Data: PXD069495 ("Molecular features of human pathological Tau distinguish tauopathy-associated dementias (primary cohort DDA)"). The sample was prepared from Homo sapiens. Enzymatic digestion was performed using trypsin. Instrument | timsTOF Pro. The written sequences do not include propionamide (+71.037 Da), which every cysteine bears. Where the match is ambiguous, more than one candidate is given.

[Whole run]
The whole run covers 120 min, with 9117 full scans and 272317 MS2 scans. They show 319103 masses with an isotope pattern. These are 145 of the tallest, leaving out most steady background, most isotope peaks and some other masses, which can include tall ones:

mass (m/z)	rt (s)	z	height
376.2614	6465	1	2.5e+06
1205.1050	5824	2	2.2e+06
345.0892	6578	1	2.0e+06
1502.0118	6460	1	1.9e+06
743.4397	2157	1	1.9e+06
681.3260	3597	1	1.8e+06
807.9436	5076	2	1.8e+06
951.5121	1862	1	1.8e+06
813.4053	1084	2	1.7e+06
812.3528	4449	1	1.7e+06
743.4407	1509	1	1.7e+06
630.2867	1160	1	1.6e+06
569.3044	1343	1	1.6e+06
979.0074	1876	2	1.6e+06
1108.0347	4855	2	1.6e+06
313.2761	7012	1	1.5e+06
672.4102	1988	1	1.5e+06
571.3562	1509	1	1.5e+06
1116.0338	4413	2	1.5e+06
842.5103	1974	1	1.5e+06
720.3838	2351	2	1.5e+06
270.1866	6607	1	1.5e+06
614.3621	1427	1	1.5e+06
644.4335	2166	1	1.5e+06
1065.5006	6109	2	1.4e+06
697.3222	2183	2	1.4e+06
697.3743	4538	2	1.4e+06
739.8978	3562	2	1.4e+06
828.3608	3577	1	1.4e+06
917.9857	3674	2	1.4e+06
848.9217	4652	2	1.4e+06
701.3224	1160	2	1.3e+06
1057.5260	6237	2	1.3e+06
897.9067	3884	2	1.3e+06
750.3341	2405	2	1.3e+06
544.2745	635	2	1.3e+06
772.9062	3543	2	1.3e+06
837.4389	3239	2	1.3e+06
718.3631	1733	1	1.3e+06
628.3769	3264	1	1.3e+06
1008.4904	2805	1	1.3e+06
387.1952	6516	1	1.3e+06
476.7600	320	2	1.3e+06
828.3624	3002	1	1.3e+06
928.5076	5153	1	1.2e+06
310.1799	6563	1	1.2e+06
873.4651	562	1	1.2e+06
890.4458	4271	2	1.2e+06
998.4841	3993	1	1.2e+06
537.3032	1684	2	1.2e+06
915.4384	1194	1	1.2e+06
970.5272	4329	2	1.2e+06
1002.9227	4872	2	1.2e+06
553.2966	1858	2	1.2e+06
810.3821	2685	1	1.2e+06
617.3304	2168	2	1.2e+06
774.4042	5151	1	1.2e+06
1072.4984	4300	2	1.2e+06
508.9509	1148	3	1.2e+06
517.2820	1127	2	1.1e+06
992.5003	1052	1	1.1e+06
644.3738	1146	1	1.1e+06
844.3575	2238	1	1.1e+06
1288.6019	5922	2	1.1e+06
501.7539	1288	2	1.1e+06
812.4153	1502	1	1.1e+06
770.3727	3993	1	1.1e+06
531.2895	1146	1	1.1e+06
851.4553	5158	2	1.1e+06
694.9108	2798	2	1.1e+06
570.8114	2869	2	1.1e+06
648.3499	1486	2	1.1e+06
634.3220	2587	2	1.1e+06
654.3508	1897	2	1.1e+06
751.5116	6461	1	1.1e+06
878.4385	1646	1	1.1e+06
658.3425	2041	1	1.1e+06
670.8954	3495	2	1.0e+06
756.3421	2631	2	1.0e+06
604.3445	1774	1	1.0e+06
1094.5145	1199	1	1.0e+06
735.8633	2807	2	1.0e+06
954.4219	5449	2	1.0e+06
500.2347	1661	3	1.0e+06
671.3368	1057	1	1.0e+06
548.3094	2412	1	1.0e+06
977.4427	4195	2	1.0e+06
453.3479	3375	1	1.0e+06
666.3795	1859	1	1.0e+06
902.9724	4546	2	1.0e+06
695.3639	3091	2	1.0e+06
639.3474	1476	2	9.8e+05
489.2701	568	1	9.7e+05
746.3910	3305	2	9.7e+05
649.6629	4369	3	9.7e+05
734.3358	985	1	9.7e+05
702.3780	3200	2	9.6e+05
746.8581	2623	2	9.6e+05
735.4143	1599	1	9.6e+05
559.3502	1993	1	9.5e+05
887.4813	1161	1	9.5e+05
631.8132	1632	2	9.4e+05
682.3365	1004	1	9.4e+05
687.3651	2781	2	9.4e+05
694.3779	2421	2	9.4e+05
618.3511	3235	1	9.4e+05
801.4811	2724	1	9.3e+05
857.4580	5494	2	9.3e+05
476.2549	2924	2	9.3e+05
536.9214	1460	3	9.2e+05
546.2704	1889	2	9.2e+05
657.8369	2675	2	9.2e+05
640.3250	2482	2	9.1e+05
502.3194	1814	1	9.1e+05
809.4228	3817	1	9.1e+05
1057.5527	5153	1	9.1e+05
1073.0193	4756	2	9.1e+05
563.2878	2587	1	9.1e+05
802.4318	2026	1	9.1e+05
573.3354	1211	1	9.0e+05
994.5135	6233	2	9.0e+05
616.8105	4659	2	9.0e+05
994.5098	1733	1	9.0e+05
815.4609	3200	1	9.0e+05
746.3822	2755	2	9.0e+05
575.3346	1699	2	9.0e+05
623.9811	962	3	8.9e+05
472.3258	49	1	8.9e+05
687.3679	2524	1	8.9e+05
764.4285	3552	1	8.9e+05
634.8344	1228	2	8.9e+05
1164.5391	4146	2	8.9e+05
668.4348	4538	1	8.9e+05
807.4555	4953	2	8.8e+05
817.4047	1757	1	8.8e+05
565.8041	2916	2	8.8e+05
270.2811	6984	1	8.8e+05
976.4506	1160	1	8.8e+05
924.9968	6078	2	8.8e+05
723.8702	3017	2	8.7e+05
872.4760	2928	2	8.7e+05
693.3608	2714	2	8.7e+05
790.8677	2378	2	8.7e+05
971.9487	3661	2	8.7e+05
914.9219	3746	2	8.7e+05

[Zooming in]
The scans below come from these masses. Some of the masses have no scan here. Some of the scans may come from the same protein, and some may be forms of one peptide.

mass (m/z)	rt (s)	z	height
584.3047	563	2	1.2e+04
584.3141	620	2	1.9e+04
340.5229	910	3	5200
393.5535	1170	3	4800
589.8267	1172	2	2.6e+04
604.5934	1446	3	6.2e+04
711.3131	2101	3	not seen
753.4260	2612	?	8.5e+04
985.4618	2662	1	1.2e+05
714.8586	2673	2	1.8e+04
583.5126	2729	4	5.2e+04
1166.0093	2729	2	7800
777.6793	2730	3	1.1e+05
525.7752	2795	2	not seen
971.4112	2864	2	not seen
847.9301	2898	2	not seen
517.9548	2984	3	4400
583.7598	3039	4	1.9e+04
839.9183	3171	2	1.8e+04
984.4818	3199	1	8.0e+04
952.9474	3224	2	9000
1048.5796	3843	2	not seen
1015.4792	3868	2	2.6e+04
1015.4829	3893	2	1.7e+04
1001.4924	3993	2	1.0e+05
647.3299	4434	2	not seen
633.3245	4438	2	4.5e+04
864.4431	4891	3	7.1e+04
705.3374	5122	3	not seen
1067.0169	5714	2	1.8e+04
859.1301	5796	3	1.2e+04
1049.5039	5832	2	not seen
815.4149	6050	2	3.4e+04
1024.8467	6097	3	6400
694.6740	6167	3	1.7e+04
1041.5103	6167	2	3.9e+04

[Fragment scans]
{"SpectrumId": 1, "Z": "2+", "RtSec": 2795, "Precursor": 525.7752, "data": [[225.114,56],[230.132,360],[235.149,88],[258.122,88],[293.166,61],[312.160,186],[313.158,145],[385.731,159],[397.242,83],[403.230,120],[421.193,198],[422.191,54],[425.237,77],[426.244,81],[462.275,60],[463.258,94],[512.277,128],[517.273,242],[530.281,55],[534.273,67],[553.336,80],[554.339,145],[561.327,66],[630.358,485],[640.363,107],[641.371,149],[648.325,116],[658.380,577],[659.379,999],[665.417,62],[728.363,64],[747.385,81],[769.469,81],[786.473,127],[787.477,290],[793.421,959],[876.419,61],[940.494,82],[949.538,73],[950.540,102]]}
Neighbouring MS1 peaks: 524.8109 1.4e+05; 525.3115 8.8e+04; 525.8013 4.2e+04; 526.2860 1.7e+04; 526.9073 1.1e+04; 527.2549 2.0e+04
Potential peptides:
- CVFLNVER: 95%
From: Putative GTP-binding protein 6 (GTPBP6, O43824)
Fragment assignments: 403.230 y3, 421.193 b3, 517.273 y4, 534.273 b4, 630.358 y5, 648.325 b5, 747.385 b6, 876.419 b7

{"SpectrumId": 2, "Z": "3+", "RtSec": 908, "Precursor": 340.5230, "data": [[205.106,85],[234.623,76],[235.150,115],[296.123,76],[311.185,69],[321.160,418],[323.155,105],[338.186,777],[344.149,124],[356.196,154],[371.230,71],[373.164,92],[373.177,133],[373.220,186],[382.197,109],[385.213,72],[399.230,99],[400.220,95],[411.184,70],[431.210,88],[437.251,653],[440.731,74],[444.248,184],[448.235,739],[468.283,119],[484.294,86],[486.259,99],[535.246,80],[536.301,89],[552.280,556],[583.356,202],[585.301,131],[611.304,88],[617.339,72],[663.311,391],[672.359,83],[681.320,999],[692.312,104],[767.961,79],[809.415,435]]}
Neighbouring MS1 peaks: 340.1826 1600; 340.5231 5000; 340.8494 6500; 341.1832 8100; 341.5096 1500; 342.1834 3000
Potential peptides:
- PIKEDVYR: 99%
From: Palmitoyl-protein thioesterase 1 (PPT1, P50897)
Fragment assignments: 321.160 y2-NH3, 338.186 y2, 344.149 EDV internal, 371.230 IKE internal, 437.251 y3, 468.283 b4, 486.259 IKED internal, 535.246 y4-NH3, 552.280 y4, 663.311 y5-H2O, 681.320 y5, 809.415 y6

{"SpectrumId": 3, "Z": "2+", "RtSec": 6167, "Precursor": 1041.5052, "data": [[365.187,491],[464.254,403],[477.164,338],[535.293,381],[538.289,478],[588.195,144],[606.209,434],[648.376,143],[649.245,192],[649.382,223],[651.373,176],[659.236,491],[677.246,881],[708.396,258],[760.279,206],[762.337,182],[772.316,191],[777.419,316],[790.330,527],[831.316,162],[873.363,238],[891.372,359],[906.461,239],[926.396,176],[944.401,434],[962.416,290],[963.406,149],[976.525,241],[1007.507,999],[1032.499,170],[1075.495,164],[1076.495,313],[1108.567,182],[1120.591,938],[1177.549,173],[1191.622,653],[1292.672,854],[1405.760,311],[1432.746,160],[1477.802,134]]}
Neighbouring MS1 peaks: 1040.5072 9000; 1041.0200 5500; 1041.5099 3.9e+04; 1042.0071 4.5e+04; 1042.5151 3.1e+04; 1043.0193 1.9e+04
Potential peptides:
- SEMEEALTAITEELAVSMK: 99%
From: Neurofilament medium polypeptide (NEFM, P07197)
Fragment assignments: 365.187 y3, 464.254 y4, 477.164 b4, 535.293 y5, 588.195 b5-H2O, 606.209 b5, 648.376 y6, 659.236 b6-H2O, 677.246 b6, 762.337 a7, 772.316 b7-H2O, 777.419 y7, 790.330 b7, 873.363 b8-H2O, 891.372 b8, 906.461 y8, 944.401 b9-H2O, 962.416 b9, 1007.507 y9, 1032.499 precursor-H2O^2+, 1075.495 b10, 1120.591 y10, 1191.622 y11, 1292.672 y12, 1405.760 y13

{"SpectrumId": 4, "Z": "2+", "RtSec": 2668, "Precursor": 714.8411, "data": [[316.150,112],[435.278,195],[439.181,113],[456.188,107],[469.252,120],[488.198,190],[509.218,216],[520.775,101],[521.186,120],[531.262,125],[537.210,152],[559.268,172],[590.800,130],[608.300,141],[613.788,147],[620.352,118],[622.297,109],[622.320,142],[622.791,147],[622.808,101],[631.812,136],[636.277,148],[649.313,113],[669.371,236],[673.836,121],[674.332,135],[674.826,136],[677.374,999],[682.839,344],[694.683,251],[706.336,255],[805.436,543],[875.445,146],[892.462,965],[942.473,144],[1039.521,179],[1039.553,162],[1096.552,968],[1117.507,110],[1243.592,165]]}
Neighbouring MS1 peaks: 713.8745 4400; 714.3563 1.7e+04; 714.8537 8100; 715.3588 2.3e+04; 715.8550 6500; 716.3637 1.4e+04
Potential peptides:
- NAM[+15.9949]GFSQGGQFLR: 99%
From: Palmitoyl-protein thioesterase 1 (PPT1, P50897)
Fragment assignments: 435.278 y3, 509.218 a5, 537.210 b5, 613.788 y11-NH3^2+, 620.352 y5, 622.297 y11^2+, 649.313 y12-NH3^2+, 677.374 y6, 682.839 precursor-CH4SO^2+, 706.336 precursor-NH3^2+, 805.436 y7, 875.445 y8-NH3, 892.462 y8, 1039.521 y9, 1096.552 y10, 1243.592 y11

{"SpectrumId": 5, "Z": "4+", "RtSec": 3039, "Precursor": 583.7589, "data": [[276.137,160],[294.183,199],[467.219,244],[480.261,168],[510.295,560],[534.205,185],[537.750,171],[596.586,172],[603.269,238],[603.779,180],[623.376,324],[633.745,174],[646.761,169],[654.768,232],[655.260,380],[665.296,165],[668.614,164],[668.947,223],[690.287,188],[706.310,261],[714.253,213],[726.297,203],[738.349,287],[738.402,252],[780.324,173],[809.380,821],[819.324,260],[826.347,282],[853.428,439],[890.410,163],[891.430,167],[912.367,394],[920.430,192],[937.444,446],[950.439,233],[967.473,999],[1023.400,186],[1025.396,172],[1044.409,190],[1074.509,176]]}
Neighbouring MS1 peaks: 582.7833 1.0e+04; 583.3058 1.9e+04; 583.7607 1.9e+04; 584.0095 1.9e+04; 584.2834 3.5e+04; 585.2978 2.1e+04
Potential peptides:
- SQLESHSDQNMHQAEEWFK selected as M+1: 60%
- SQLESHSDQN[+0.9840]MHQAEEWFK: 10%
- SQ[+0.9840]LESHSDQNMHQAEEWFK: 10%
From: Neurofilament medium polypeptide (NEFM, P07197)
Fragment assignments for the first candidate: 294.183 y2, 480.261 y3, 537.750 y8^2+, 603.269 y9^2+, 665.296 b6-NH3, 738.349 y5, 809.380 y6, 920.430 y7-NH3, 937.444 y7, 1074.509 y8

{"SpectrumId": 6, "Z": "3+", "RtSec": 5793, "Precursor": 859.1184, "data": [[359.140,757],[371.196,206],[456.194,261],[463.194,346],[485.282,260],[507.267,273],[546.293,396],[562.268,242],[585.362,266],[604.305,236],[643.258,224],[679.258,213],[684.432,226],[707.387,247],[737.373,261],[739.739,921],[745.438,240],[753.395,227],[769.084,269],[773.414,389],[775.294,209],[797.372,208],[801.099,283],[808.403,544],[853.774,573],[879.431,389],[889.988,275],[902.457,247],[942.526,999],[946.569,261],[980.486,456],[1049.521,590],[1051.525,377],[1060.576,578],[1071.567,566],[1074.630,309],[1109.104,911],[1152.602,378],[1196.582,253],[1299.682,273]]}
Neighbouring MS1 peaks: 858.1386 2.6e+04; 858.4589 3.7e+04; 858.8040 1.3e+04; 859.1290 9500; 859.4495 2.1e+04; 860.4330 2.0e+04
Potential peptides:
- CPSPPMINLISVGGQHQGVFGLPR: 60%
From: Palmitoyl-protein thioesterase 1 (PPT1, P50897), if the peptide is right
Fragment assignments: 359.140 b3, 456.194 b4, 739.739 y21^3+, 745.438 y7, 797.372 b7, 801.099 y23^3+, 889.988 y17^2+, 1060.576 y20^2+, 1109.104 y21^2+, 1152.602 b22^2+

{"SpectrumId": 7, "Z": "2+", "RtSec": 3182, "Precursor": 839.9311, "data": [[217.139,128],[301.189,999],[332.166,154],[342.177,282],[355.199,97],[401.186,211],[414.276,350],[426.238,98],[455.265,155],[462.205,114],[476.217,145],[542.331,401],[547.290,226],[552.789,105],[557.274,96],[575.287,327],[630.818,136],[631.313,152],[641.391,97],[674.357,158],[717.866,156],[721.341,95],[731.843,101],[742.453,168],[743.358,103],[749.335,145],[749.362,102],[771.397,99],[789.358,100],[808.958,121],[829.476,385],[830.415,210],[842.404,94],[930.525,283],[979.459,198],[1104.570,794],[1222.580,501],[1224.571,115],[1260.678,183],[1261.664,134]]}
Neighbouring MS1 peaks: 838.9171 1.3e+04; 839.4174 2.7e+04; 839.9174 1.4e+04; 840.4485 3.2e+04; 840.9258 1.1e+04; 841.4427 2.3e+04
Potential peptides:
- MLSSGVCTSTVQLPGK: 99%
From: Retinol dehydrogenase 11 (RDH11, Q8TC12)
Fragment assignments: 217.139 a2, 301.189 y3, 332.166 b3, 401.186 b4-H2O, 414.276 y4, 462.205 VCTS internal, 476.217 b5, 542.331 y5, 547.290 a6, 552.789 y10^2+, 557.274 b6-H2O, 575.287 b6, 641.391 y6, 674.357 y13^2+, 717.866 y14^2+, 721.341 a7, 742.453 y7, 749.335 b7, 829.476 y8, 930.525 y9, 1104.570 y10, 1260.678 y12

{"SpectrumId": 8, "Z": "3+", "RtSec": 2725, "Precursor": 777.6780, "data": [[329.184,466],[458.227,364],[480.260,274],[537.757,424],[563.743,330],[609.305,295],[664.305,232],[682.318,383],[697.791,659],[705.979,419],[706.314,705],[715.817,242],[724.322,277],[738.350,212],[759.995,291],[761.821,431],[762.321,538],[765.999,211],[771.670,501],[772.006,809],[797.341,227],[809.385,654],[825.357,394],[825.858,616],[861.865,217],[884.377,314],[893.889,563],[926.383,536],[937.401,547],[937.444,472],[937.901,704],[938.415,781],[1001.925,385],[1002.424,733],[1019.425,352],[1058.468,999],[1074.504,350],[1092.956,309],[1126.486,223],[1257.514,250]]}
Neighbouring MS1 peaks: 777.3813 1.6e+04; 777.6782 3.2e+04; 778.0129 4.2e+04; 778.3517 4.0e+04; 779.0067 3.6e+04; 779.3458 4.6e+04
Potential peptides:
- SQLESHSDQNMHQAEEWFK: 99%
From: Neurofilament medium polypeptide (NEFM, P07197)
Fragment assignments: 329.184 b3, 458.227 b4, 480.260 y3, 537.757 y8^2+, 563.743 b10^2+, 609.305 y4, 664.305 b6-H2O, 682.318 b6, 697.791 b12^2+, 705.979 y17^3+, 706.314 y17^3+ isotope, 715.817 y11-NH3^2+, 724.322 y11^2+, 738.350 y5, 761.821 b13^2+, 762.321 b13^2+ isotope, 771.670 precursor-H2O^3+, 772.006 precursor-NH3^3+, 797.341 b14^2+, 809.385 y6, 825.357 y13^2+, 825.858 y13^2+ isotope, 861.865 b15^2+, 884.377 b8, 893.889 y14^2+, 926.383 b16^2+, 937.401 y15^2+, 937.444 y7, 937.901 y15^2+ isotope, 1001.925 y16^2+, 1002.424 y16^2+ isotope, 1019.425 b17^2+, 1058.468 y17^2+, 1074.504 y8, 1092.956 b18^2+, 1126.486 b10, 1257.514 b11

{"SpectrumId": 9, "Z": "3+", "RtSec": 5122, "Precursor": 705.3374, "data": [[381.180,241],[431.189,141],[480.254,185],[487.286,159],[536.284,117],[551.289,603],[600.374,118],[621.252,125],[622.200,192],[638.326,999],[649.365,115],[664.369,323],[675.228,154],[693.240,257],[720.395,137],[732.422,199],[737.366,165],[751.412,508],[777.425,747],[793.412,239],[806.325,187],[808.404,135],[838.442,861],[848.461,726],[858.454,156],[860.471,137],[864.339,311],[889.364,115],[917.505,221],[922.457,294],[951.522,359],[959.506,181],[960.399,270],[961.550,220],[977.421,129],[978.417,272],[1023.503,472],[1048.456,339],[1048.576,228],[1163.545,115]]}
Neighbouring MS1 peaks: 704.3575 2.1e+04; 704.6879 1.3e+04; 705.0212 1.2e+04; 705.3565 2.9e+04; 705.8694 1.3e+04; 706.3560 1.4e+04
Potential peptides:
- SEM[+15.9949]EEALTAITEELAVSM[+15.9949]K: 99%
From: Neurofilament medium polypeptide (NEFM, P07197)
Fragment assignments: 381.180 y3, 480.254 y4, 487.286 y5-CH4SO, 551.289 y5, 600.374 y6-CH4SO, 622.200 b5, 664.369 y6, 675.228 b6-H2O, 693.240 b6, 793.412 y7, 806.325 b7, 858.454 y8-CH4SO, 889.364 b8-H2O, 922.457 y8, 959.506 y9-CH4SO, 960.399 b9-H2O, 978.417 b9, 1023.503 y9
Another precursor seems to contribute: YAEEQQDLALLSISTFQR (3+, m/z 704.71): 621.252 b5, 638.326 y5, 751.412 y6, 838.442 y7, 864.339 b7, 951.522 y8, 977.421 b8, 1048.456 b9

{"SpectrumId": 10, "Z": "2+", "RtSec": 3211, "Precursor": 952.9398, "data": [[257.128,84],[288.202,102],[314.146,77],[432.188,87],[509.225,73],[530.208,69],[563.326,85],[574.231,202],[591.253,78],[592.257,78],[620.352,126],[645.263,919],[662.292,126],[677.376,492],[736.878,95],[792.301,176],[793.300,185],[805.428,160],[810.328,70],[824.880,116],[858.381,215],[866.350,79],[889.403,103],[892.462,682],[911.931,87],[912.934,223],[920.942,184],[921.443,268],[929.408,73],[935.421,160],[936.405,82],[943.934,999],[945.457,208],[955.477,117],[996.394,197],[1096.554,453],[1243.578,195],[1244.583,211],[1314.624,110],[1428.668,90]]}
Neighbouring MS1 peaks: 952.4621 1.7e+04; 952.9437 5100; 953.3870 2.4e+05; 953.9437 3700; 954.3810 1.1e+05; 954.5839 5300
Against scan 4, the neutral mass is about 476.20 Da heavier. The peaks in common include that scan's y5, y6, y7, y8, y10 and y11.
Potential peptides:
- QQGYNAM[+15.9949]GFSQGGQFLR: 99%
From: Palmitoyl-protein thioesterase 1 (PPT1, P50897)
Fragment assignments: 257.128 b2, 288.202 y2, 314.146 b3, 563.326 y4, 574.231 b5-NH3, 591.253 b5, 620.352 y5, 645.263 b6-NH3, 662.292 b6, 677.376 y6, 792.301 b7-NH3, 805.428 y7, 824.880 y15^2+, 866.350 b8, 892.462 y8, 920.942 precursor-CH4SO^2+, 921.443 precursor-CH4SO^2+ isotope, 943.934 precursor-H2O^2+, 996.394 b9-NH3, 1096.554 y10, 1243.578 y11, 1244.583 y11 isotope, 1314.624 y12, 1428.668 y13

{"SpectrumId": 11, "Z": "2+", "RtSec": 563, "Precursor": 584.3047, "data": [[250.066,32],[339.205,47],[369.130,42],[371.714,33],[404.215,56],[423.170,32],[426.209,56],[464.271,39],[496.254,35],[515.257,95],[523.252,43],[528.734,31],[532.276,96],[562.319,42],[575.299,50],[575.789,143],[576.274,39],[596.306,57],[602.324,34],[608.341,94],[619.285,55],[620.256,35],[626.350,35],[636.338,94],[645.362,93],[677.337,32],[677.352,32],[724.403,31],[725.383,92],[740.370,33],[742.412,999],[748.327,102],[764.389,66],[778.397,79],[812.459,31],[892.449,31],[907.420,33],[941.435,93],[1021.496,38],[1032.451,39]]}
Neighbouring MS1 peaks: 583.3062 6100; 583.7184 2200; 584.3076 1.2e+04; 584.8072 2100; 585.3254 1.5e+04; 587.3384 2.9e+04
Potential peptides:
- EE[-18.0106]GKPLQQEK: 45%
- E[-18.0106]EGKPLQQEK: 45%
The site of the modification is ambiguous.
From: Neurofilament medium polypeptide (NEFM, P07197)
Fragment assignments for the first candidate: 339.205 PLQ internal, 371.714 y6^2+, 404.215 y3, 464.271 y8^2+, 523.252 b5, 532.276 y4, 575.299 precursor-H2O^2+, 575.789 precursor-NH3^2+, 596.306 PLQQE internal, 608.341 a6, 636.338 b6, 645.362 y5, 724.403 y6-H2O, 725.383 y6-NH3, 742.412 y6, 764.389 b7, 892.449 b8, 1021.496 b9

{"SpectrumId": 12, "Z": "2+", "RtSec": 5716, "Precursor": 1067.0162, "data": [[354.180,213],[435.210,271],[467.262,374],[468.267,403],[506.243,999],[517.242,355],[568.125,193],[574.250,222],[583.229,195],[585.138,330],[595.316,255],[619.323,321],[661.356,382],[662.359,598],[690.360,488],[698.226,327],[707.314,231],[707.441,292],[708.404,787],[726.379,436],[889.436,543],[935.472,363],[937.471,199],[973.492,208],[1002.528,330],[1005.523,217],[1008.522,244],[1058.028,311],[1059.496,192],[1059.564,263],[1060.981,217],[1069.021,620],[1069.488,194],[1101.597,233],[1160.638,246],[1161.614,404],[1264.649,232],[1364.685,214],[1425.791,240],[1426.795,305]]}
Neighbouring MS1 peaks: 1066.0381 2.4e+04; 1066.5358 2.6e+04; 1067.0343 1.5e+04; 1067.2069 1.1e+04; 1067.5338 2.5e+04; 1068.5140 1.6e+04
Potential peptides:
- ESVFENYYVIYSSTLYR: 90%
From: Fibroblast growth factor 12 (FGF12, P61328)
Fragment assignments: 574.250 b5-H2O, 726.379 y6, 889.436 y7, 1002.528 y8, 1101.597 y9, 1264.649 y10

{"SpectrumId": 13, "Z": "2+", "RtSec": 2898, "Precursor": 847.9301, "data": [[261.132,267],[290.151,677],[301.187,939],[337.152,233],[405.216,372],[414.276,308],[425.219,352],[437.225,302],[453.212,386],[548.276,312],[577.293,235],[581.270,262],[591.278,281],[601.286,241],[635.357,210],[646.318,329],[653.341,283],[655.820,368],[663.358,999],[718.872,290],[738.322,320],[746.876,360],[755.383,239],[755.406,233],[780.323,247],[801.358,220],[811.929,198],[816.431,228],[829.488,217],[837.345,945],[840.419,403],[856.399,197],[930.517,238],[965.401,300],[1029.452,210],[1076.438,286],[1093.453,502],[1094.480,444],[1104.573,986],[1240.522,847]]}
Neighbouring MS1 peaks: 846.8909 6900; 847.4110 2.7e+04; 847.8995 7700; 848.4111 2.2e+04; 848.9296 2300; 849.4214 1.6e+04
Against scan 7, this peptide measures about 16.00 Da heavier. The peaks in common include scan 7's y3, y4, y8, y9 and y10. Shifted by that mass: that scan's b6 to 591.278.
Potential peptides:
- M[+15.9949]LSSGVCTSTVQLPGK: 90%
From: Retinol dehydrogenase 11 (RDH11, Q8TC12)
Fragment assignments: 301.187 y3, 414.276 y4, 591.278 b6, 829.488 y8, 930.517 y9, 1104.573 y10
Another precursor seems to contribute: FAAYFQQGDMESNGK (2+, m/z 846.87): 290.151 b3, 453.212 b4, 780.323 y7, 837.345 y8, 856.399 b7, 965.401 y9, 1093.453 y10, 1240.522 y11

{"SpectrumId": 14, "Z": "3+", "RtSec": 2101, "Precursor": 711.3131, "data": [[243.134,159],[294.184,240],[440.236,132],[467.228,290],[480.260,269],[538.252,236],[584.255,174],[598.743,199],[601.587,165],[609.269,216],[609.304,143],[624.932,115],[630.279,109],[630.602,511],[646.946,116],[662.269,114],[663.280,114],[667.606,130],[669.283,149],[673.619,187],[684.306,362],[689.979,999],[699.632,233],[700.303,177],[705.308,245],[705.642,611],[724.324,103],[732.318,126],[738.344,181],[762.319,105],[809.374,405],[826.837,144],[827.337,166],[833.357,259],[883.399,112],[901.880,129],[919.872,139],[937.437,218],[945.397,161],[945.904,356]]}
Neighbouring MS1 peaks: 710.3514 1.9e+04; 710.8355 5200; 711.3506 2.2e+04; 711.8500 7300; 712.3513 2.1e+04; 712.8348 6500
Relative to scan 8, this peptide measures about 199.09 Da lighter. Recurring here: scan 8's y3, y4, y5, y6 and y7. Moved by the same mass, divided by the ion's charge: that scan's b13^2+ to 662.269 (b11^2+ here), b15^2+ to 762.319 (b13^2+ here), b16^2+ to 826.837 (b14^2+ here), b17^2+ to 919.872 (b15^2+ here).
Potential peptides:
- LESHSDQNM[+15.9949]HQAEEWFK: 98%
From: Neurofilament medium polypeptide (NEFM, P07197)
Fragment assignments: 243.134 b2, 294.184 y2, 467.228 b4, 480.260 y3, 601.587 y14^3+, 609.304 y4, 630.602 y15^3+, 662.269 b11^2+, 669.283 b6, 673.619 y16^3+, 689.979 precursor-CH4SO^3+, 705.308 precursor-H2O^3+, 705.642 precursor-NH3^3+, 732.318 y11^2+, 738.344 y5, 762.319 b13^2+, 809.374 y6, 826.837 b14^2+, 827.337 b14^2+ isotope, 833.357 y13^2+, 901.880 y14^2+, 919.872 b15^2+, 937.437 y7, 945.397 y15^2+, 945.904 y15^2+ isotope

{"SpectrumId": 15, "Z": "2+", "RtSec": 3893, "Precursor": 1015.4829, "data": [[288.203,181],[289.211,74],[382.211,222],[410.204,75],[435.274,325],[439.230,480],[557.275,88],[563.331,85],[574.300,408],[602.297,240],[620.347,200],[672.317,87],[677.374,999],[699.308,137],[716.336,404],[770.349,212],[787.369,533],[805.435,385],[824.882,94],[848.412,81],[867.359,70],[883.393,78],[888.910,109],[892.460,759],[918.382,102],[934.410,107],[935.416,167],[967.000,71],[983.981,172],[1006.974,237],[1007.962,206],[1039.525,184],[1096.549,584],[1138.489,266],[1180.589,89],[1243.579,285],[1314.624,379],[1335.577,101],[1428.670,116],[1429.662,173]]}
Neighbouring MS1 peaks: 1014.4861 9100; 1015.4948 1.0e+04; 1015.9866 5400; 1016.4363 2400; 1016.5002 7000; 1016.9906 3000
Compared with scan 10, the neutral mass is about 125.09 Da heavier. Recurring here: scan 10's y2, y4, y5, y6, y7, y8 and y10.
Potential peptides:
- [+27.9949]-LQQGYNAMGFSQGGQFLR: 55%
From: Palmitoyl-protein thioesterase 1 (PPT1, P50897), if the peptide is right
Fragment assignments: 288.203 y2, 435.274 y3, 563.331 y4, 620.347 y5, 677.374 y6, 805.435 y7, 892.460 y8, 934.410 b8, 1006.974 precursor-NH3^2+, 1039.525 y9, 1096.549 y10, 1138.489 b10, 1335.577 b12-H2O

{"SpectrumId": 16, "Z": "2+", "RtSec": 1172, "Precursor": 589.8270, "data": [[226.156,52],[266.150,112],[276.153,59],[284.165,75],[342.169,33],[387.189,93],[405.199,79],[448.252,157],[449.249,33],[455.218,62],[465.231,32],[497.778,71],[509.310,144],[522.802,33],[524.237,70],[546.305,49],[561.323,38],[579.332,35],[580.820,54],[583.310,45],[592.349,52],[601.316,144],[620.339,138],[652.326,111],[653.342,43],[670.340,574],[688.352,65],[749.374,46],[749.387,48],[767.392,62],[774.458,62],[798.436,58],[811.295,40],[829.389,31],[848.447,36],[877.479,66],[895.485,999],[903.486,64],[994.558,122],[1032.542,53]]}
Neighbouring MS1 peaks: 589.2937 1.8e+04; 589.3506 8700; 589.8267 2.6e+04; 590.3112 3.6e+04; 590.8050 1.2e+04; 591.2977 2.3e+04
Potential peptides:
- SPVPKS[-18.0106]PVEEK: 90%
From: Neurofilament medium polypeptide (NEFM, P07197)
Fragment assignments: 226.156 PK internal, 266.150 b3-H2O, 276.153 y2, 284.165 b3, 387.189 y3-H2O, 405.199 y3, 448.252 y8^2+, 497.778 y9^2+, 509.310 b5, 546.305 y10^2+, 580.820 precursor-H2O^2+, 583.310 y5-H2O, 601.316 y5, 620.339 PKS[-18.0106]PVE internal, 652.326 y6-H2O, 670.340 y6, 774.458 b8, 798.436 y7, 877.479 y8-H2O, 895.485 y8, 903.486 b9, 994.558 y9, 1032.542 b10

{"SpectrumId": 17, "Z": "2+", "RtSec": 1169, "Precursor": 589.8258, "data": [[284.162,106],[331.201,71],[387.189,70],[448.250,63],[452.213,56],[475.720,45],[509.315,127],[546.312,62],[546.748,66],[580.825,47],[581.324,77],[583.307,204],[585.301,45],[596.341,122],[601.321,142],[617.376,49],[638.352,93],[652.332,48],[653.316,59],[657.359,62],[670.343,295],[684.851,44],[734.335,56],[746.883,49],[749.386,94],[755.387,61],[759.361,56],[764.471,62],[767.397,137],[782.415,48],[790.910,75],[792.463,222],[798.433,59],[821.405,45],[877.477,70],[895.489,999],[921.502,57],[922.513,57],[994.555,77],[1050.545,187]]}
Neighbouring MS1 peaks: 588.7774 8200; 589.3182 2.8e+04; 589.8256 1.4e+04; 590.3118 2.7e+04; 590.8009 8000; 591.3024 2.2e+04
The same precursor as scan 16 and at about the same time. A modification may sit on another residue here, which would move the fragments between the two sites. Shared peaks include that scan's b3, b5, y6, y7, y8, y8^2+, y9 and y10^2+.
Potential peptides:
- SPVPKSPVEE[-18.0106]K: 80%
- SPVPKSPVE[-18.0106]EK: 10%
The site of the modification is ambiguous.
From: Neurofilament medium polypeptide (NEFM, P07197)
Fragment assignments for the first candidate: 284.162 b3, 387.189 y3, 448.250 y8^2+, 509.315 b5, 546.312 y10^2+, 580.825 precursor-H2O^2+, 583.307 y5, 596.341 b6, 638.352 PKSPVE internal, 652.332 y6-H2O, 653.316 y6-NH3, 670.343 y6, 764.471 a8, 792.463 b8, 798.433 y7, 877.477 y8-H2O, 895.489 y8, 921.502 b9, 994.555 y9

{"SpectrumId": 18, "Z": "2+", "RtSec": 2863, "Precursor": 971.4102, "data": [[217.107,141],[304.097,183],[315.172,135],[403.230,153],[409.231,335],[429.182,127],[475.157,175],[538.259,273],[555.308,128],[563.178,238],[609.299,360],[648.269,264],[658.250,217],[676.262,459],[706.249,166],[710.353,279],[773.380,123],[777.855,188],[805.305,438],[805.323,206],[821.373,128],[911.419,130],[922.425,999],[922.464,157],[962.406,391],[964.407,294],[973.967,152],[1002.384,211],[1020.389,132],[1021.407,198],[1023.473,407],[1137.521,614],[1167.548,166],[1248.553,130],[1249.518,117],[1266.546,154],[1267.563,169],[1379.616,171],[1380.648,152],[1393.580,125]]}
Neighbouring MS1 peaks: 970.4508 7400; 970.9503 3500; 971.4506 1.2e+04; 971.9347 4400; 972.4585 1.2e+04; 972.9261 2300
Potential peptides:
- TDDGCLENTPDTAEFSR: 99%
From: a variant or close relative of Neuroendocrine protein 7B2 (SCG5, P05408)
Fragment assignments: 538.259 y4, 563.178 b5, 609.299 y5, 648.269 a6, 658.250 b6-H2O, 676.262 b6, 710.353 y6, 805.305 b7, 922.425 y8, 962.406 precursor-H2O^2+, 1002.384 b9-H2O, 1020.389 b9, 1023.473 y9, 1137.521 y10, 1248.553 y11-H2O, 1249.518 y11-NH3, 1266.546 y11

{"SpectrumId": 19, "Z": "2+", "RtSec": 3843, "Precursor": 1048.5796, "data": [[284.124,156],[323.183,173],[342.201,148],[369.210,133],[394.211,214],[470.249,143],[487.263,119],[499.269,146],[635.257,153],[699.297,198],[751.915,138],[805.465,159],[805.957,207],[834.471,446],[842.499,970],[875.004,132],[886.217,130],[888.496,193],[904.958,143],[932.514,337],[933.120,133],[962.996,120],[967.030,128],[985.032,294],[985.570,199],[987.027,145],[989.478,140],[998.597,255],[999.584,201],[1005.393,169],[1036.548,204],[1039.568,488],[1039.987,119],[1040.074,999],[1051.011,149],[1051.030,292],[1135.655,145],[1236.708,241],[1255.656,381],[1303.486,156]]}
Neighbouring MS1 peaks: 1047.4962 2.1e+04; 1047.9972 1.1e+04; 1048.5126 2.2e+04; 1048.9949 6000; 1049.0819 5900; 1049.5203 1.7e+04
Potential peptides:
- AGSITGPLYTHRPPITISSK: 90%
From: Neurofilament medium polypeptide (NEFM, P07197)
Fragment assignments: 805.465 y14^2+, 842.499 y8, 888.496 b17^2+, 932.514 y17-NH3^2+, 998.597 y9, 1039.568 precursor-H2O^2+, 1040.074 precursor-NH3^2+, 1135.655 y10, 1236.708 y11

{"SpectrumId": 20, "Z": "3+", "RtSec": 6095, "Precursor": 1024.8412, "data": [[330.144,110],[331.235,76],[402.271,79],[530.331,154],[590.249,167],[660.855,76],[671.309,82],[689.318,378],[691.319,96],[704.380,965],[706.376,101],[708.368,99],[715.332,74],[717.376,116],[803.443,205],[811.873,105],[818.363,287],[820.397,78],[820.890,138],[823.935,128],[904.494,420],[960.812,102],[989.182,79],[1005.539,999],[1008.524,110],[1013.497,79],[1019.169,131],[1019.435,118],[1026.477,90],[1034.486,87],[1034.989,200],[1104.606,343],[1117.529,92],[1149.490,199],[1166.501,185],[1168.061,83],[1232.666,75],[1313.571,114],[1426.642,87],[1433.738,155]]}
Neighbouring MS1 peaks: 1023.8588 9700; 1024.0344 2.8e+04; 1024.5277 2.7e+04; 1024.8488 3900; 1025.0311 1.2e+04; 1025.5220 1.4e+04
Potential peptides:
- TLMEDVENSFFLNVNSQVTTVCQALAK: 99%
From: Palmitoyl-protein thioesterase 1 (PPT1, P50897)
Fragment assignments: 331.235 y3, 402.271 y4, 530.331 y5, 590.249 b5, 671.309 b6-H2O, 689.318 b6, 704.380 y6, 708.368 y13-H2O^2+, 717.376 y13^2+, 803.443 y7, 818.363 b7, 823.935 y15^2+, 904.494 y8, 1005.539 y9, 1019.169 precursor-NH3^3+, 1019.435 b9, 1104.606 y10, 1149.490 b10-NH3, 1166.501 b10, 1232.666 y11, 1313.571 b11, 1426.642 b12, 1433.738 y13

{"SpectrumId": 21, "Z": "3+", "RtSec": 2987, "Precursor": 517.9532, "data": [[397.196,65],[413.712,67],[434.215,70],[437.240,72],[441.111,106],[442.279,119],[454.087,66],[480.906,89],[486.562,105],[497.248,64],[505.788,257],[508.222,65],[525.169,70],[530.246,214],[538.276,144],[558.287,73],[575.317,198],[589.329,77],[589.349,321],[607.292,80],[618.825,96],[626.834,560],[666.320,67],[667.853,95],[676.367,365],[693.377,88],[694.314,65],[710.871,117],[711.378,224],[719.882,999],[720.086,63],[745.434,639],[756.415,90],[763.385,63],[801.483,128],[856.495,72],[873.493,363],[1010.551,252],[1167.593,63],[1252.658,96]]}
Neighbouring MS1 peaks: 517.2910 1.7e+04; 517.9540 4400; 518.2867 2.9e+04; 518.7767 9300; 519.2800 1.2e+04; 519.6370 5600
Potential peptides:
- ISVGGQHQGVFGLPR: 99%
From: Palmitoyl-protein thioesterase 1 (PPT1, P50897)
Fragment assignments: 442.279 y4, 505.788 y9^2+, 589.349 y5, 626.834 y12^2+, 667.853 y13-NH3^2+, 676.367 y13^2+, 710.871 y14-H2O^2+, 711.378 y14-NH3^2+, 719.882 y14^2+, 745.434 y7, 873.493 y8, 1010.551 y9, 1167.593 b12, 1252.658 y12

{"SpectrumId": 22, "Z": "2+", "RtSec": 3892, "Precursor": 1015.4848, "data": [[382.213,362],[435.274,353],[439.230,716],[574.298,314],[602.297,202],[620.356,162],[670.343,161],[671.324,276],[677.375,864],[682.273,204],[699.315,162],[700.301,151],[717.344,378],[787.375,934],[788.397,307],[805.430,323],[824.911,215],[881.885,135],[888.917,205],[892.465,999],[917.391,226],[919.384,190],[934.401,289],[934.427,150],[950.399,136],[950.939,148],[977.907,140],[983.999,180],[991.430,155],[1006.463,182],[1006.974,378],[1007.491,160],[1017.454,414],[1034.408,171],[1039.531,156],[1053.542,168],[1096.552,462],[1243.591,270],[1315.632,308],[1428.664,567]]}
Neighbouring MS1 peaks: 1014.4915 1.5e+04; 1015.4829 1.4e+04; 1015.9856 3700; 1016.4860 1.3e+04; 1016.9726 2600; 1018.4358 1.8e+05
Potential peptides:
- [+27.9949]-LQQGYNAMGFSQGGQFLR: 30%
From: Palmitoyl-protein thioesterase 1 (PPT1, P50897), if the peptide is right
Fragment assignments: 435.274 y3, 620.356 y5, 677.375 y6, 788.397 y7-NH3, 805.430 y7, 892.465 y8, 917.391 b8-NH3, 934.401 b8, 991.430 b9, 1006.463 precursor-H2O^2+, 1006.974 precursor-NH3^2+, 1039.531 y9, 1096.552 y10

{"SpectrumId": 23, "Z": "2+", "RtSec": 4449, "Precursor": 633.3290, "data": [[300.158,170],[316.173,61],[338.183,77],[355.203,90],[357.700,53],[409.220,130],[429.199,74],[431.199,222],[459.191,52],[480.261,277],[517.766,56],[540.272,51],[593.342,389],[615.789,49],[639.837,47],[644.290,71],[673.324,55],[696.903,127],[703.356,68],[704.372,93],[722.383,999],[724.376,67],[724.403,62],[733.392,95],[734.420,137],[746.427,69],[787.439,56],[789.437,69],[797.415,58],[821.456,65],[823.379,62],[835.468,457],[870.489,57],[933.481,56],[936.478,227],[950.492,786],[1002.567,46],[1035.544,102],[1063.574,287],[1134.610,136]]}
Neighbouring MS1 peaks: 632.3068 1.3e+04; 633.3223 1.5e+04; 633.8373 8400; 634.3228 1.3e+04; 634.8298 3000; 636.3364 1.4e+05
Potential peptides:
- MALDIEIAAYR: 99%
From: Neurofilament medium polypeptide (NEFM, P07197) (or a close relative)
Fragment assignments: 300.158 ALD internal, 316.173 b3, 338.183 y2, 409.220 y3, 431.199 b4, 480.261 y4, 593.342 y5, 673.324 b6, 704.372 y6-H2O, 722.383 y6, 835.468 y7, 933.481 y8-NH3, 950.492 y8, 1063.574 y9, 1134.610 y10

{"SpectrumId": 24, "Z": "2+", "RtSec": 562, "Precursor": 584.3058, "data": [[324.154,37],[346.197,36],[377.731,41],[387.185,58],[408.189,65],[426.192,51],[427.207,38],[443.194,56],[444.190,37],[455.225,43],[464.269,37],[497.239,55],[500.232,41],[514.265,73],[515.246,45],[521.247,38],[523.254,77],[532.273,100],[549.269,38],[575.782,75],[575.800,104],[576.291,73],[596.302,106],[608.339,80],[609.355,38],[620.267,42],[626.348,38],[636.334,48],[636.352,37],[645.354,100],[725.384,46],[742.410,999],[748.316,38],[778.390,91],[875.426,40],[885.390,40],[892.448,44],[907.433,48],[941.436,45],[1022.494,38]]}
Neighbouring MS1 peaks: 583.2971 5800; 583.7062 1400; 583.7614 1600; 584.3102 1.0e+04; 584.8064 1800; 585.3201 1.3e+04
Potential peptides:
- [-18.0106]-EEGKPLQQEK: 75%
From: Neurofilament medium polypeptide (NEFM, P07197), if the peptide is right
Fragment assignments: 387.185 y3-NH3, 408.189 b4-H2O, 426.192 b4, 464.269 y8^2+, 514.265 y4-H2O, 515.246 y4-NH3, 523.254 b5, 532.273 y4, 575.782 precursor-NH3^2+, 596.302 PLQQE internal, 608.339 a6, 636.334 b6, 645.354 y5, 725.384 y6-NH3, 742.410 y6, 875.426 b8-NH3, 892.448 b8

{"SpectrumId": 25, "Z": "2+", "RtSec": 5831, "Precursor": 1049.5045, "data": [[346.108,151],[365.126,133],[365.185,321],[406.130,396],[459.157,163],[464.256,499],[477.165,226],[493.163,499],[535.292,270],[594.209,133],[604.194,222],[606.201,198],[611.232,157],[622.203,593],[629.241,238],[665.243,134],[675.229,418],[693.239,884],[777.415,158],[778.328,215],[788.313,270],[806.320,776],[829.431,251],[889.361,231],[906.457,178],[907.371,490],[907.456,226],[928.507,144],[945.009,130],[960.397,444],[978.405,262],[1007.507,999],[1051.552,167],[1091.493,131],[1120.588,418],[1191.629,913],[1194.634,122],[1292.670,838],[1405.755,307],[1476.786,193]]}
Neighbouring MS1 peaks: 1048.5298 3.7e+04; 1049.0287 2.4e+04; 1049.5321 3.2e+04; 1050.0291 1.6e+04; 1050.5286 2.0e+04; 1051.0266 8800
Relative to scan 9, the neutral mass is about 16.00 Da lighter. Shared peaks include scan 9's b5, b6, b7 and b9. Moved by the same mass: scan 9's y3 to 365.185, y4 to 464.256, y5 to 535.292, y7 to 777.415, y8 to 906.457.
Potential peptides:
- SEM[+15.9949]EEALTAITEELAVSMK: 99%
From: Neurofilament medium polypeptide (NEFM, P07197)
Fragment assignments: 346.108 b3-H2O, 365.185 y3, 406.130 EM[+15.9949]E internal, 464.256 y4, 477.165 M[+15.9949]EEA internal, 493.163 b4, 535.292 y5, 594.209 a5, 604.194 b5-H2O, 622.203 b5, 629.241 b6-CH4SO, 665.243 a6, 675.229 b6-H2O, 693.239 b6, 777.415 y7, 778.328 a7, 788.313 b7-H2O, 806.320 b7, 889.361 b8-H2O, 906.457 y8, 907.371 b8, 960.397 b9-H2O, 978.405 b9, 1007.507 y9, 1091.493 b10, 1120.588 y10, 1191.629 y11, 1292.670 y12, 1405.755 y13, 1476.786 y14

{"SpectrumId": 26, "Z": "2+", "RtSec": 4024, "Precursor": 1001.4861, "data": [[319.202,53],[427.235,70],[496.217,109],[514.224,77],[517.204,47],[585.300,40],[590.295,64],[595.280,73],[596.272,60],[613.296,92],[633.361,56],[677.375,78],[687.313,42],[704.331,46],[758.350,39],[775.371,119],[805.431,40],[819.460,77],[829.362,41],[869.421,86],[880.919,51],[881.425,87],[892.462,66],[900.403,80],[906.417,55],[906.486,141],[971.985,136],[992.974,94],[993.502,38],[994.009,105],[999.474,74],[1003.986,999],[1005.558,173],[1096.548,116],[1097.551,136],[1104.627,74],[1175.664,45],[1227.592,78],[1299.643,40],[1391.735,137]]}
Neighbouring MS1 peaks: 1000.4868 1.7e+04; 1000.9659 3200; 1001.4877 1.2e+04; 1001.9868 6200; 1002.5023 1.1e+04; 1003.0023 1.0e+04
Compared with scan 10, the neutral mass is about 97.09 Da heavier. Shared peaks include that scan's y6, y7, y8 and y10.
Potential peptides:
- LQQGYNAMGFSQGGQFLR: 99%
From: Palmitoyl-protein thioesterase 1 (PPT1, P50897)
Fragment assignments: 427.235 b4, 590.295 b5, 677.375 y6, 687.313 b6-NH3, 704.331 b6, 758.350 b7-NH3, 775.371 b7, 805.431 y7, 880.919 y16^2+, 881.425 y16^2+ isotope, 892.462 y8, 906.417 b8, 992.974 precursor-NH3^2+, 1096.548 y10, 1097.551 y10 isotope, 1227.592 y11

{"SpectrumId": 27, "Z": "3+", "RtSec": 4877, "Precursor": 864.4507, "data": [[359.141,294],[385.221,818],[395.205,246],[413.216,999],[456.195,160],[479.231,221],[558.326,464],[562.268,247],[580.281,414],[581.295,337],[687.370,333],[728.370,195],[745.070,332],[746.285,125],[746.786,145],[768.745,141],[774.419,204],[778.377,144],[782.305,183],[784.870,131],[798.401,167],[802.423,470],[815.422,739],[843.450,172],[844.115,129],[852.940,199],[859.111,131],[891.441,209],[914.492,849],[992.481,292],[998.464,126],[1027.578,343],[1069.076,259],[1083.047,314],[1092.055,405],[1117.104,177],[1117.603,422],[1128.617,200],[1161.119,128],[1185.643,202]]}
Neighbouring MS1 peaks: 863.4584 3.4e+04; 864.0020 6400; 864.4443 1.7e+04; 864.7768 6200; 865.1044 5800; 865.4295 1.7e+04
Potential peptides:
- CPSPPM[+15.9949]INLISVGGQHQGVFGLPR: 60%
From: Palmitoyl-protein thioesterase 1 (PPT1, P50897), if the peptide is right
Fragment assignments: 359.141 b3, 456.195 b4, 745.070 y21^3+, 1117.104 y21^2+, 1117.603 y21^2+ isotope

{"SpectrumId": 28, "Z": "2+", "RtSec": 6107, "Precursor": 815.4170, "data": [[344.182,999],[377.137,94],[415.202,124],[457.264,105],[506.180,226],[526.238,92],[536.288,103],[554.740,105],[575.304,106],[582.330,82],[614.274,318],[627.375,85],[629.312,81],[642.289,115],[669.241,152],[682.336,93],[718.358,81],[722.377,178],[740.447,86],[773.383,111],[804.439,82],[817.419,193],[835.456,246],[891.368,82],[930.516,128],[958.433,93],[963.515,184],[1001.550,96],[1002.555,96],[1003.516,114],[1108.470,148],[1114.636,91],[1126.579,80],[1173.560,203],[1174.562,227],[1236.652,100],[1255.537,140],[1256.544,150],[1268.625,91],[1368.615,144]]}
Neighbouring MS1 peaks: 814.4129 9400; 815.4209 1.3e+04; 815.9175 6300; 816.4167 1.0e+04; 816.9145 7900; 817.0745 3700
Potential peptides:
- LWDVSCDLLGLPID: 90%
From: Retinol dehydrogenase 11 (RDH11, Q8TC12)
Fragment assignments: 344.182 y3, 415.202 b3, 457.264 y4, 627.375 y6, 740.447 y7, 1173.560 b10, 1174.562 b10 isotope, 1268.625 b11-H2O

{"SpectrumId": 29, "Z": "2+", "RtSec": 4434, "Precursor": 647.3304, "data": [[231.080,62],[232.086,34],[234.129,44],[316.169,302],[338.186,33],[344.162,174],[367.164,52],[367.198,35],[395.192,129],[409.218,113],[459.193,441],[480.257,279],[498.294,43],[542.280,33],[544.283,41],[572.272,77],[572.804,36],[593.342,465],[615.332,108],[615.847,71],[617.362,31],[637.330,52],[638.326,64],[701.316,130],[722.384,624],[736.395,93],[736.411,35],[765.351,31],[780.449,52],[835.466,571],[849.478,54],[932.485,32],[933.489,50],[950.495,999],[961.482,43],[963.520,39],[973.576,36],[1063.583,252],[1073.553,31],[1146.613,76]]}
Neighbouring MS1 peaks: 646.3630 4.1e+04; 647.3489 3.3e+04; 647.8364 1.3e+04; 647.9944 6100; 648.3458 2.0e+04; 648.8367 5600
Compared with scan 23, the neutral mass is about 28.00 Da heavier. The peaks in common include that scan's y2, y3, y4, y5, y6, y7, y8 and y9. Moved by the same mass: scan 23's b4 to 459.193, b6 to 701.316.
Potential peptides:
- [+27.9949]-MALDIEIAAYR: 85%
From: Neurofilament medium polypeptide (NEFM, P07197) (or a close relative)
Fragment assignments: 231.080 b2, 316.169 a3, 338.186 y2, 344.162 b3, 409.218 y3, 459.193 b4, 480.257 y4, 544.283 a5, 572.272 b5, 593.342 y5, 638.326 precursor-H2O^2+, 701.316 b6, 722.384 y6, 835.466 y7, 932.485 y8-H2O, 950.495 y8, 1063.583 y9

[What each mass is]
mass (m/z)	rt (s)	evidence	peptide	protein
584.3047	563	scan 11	EE[-18.0106]GKPLQQEK (site uncertain)	NEFM
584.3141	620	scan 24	[-18.0106]-EEGKPLQQEK (uncertain)	NEFM, if the peptide is right
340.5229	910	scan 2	PIKEDVYR	PPT1
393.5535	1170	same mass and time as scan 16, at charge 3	SPVPKS[-18.0106]PVEEK	NEFM
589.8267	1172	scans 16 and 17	SPVPKS[-18.0106]PVEEK	NEFM
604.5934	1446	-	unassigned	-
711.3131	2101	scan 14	LESHSDQNM[+15.9949]HQAEEWFK	NEFM
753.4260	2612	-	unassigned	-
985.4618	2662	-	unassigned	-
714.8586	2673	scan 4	NAM[+15.9949]GFSQGGQFLR	PPT1
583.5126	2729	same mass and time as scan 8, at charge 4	SQLESHSDQNMHQAEEWFK	NEFM
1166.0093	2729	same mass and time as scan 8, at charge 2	SQLESHSDQNMHQAEEWFK	NEFM
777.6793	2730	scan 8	SQLESHSDQNMHQAEEWFK	NEFM
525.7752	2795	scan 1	CVFLNVER	GTPBP6
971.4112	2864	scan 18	TDDGCLENTPDTAEFSR	a variant or close relative of SCG5
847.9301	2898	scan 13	M[+15.9949]LSSGVCTSTVQLPGK	RDH11
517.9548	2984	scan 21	ISVGGQHQGVFGLPR	PPT1
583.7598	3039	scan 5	SQLESHSDQNMHQAEEWFK selected as M+1 (modification uncertain)	NEFM
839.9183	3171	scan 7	MLSSGVCTSTVQLPGK	RDH11
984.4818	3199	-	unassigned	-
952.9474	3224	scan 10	QQGYNAM[+15.9949]GFSQGGQFLR	PPT1
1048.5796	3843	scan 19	AGSITGPLYTHRPPITISSK	NEFM
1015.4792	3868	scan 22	[+27.9949]-LQQGYNAMGFSQGGQFLR (only a guess)	PPT1, if the peptide is right
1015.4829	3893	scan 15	[+27.9949]-LQQGYNAMGFSQGGQFLR (uncertain)	PPT1, if the peptide is right
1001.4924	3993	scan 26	LQQGYNAMGFSQGGQFLR	PPT1
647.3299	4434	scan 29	[+27.9949]-MALDIEIAAYR	NEFM (or a close relative)
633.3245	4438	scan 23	MALDIEIAAYR	NEFM (or a close relative)
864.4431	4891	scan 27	CPSPPM[+15.9949]INLISVGGQHQGVFGLPR (uncertain)	PPT1, if the peptide is right
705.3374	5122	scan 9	SEM[+15.9949]EEALTAITEELAVSM[+15.9949]K	NEFM
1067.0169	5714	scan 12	ESVFENYYVIYSSTLYR	FGF12
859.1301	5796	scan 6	CPSPPMINLISVGGQHQGVFGLPR (uncertain)	PPT1, if the peptide is right
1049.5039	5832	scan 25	SEM[+15.9949]EEALTAITEELAVSMK	NEFM
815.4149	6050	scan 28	LWDVSCDLLGLPID	RDH11
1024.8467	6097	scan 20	TLMEDVENSFFLNVNSQVTTVCQALAK	PPT1
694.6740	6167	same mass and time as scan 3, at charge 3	SEMEEALTAITEELAVSMK	NEFM
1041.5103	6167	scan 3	SEMEEALTAITEELAVSMK	NEFM

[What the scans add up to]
- Scans 2, 4, 10, 20, 21 and 26: 6 peptides of Palmitoyl-protein thioesterase 1 (PPT1, P50897). These scans cover residues 75-101, 105-122, 137-151 and 189-196 of its 306 residues. Scans 6, 15, 22 and 27 may belong here too.
- Scans 3, 5, 8, 9, 11, 14, 16, 17, 19, 23, 25 and 29: 7 peptides of Neurofilament medium polypeptide (NEFM, P07197). These scans cover residues 275-293, 392-402, 416-435, 467-485, 615-625 and 763-772 of its 916 residues. 1 of the peptides could also come from a close relative. Scan 24 may belong here too.
- Scans 7, 13 and 28: 2 peptides of Retinol dehydrogenase 11 (RDH11, Q8TC12). These scans cover residues 27-42 and 305-318 of its 318 residues.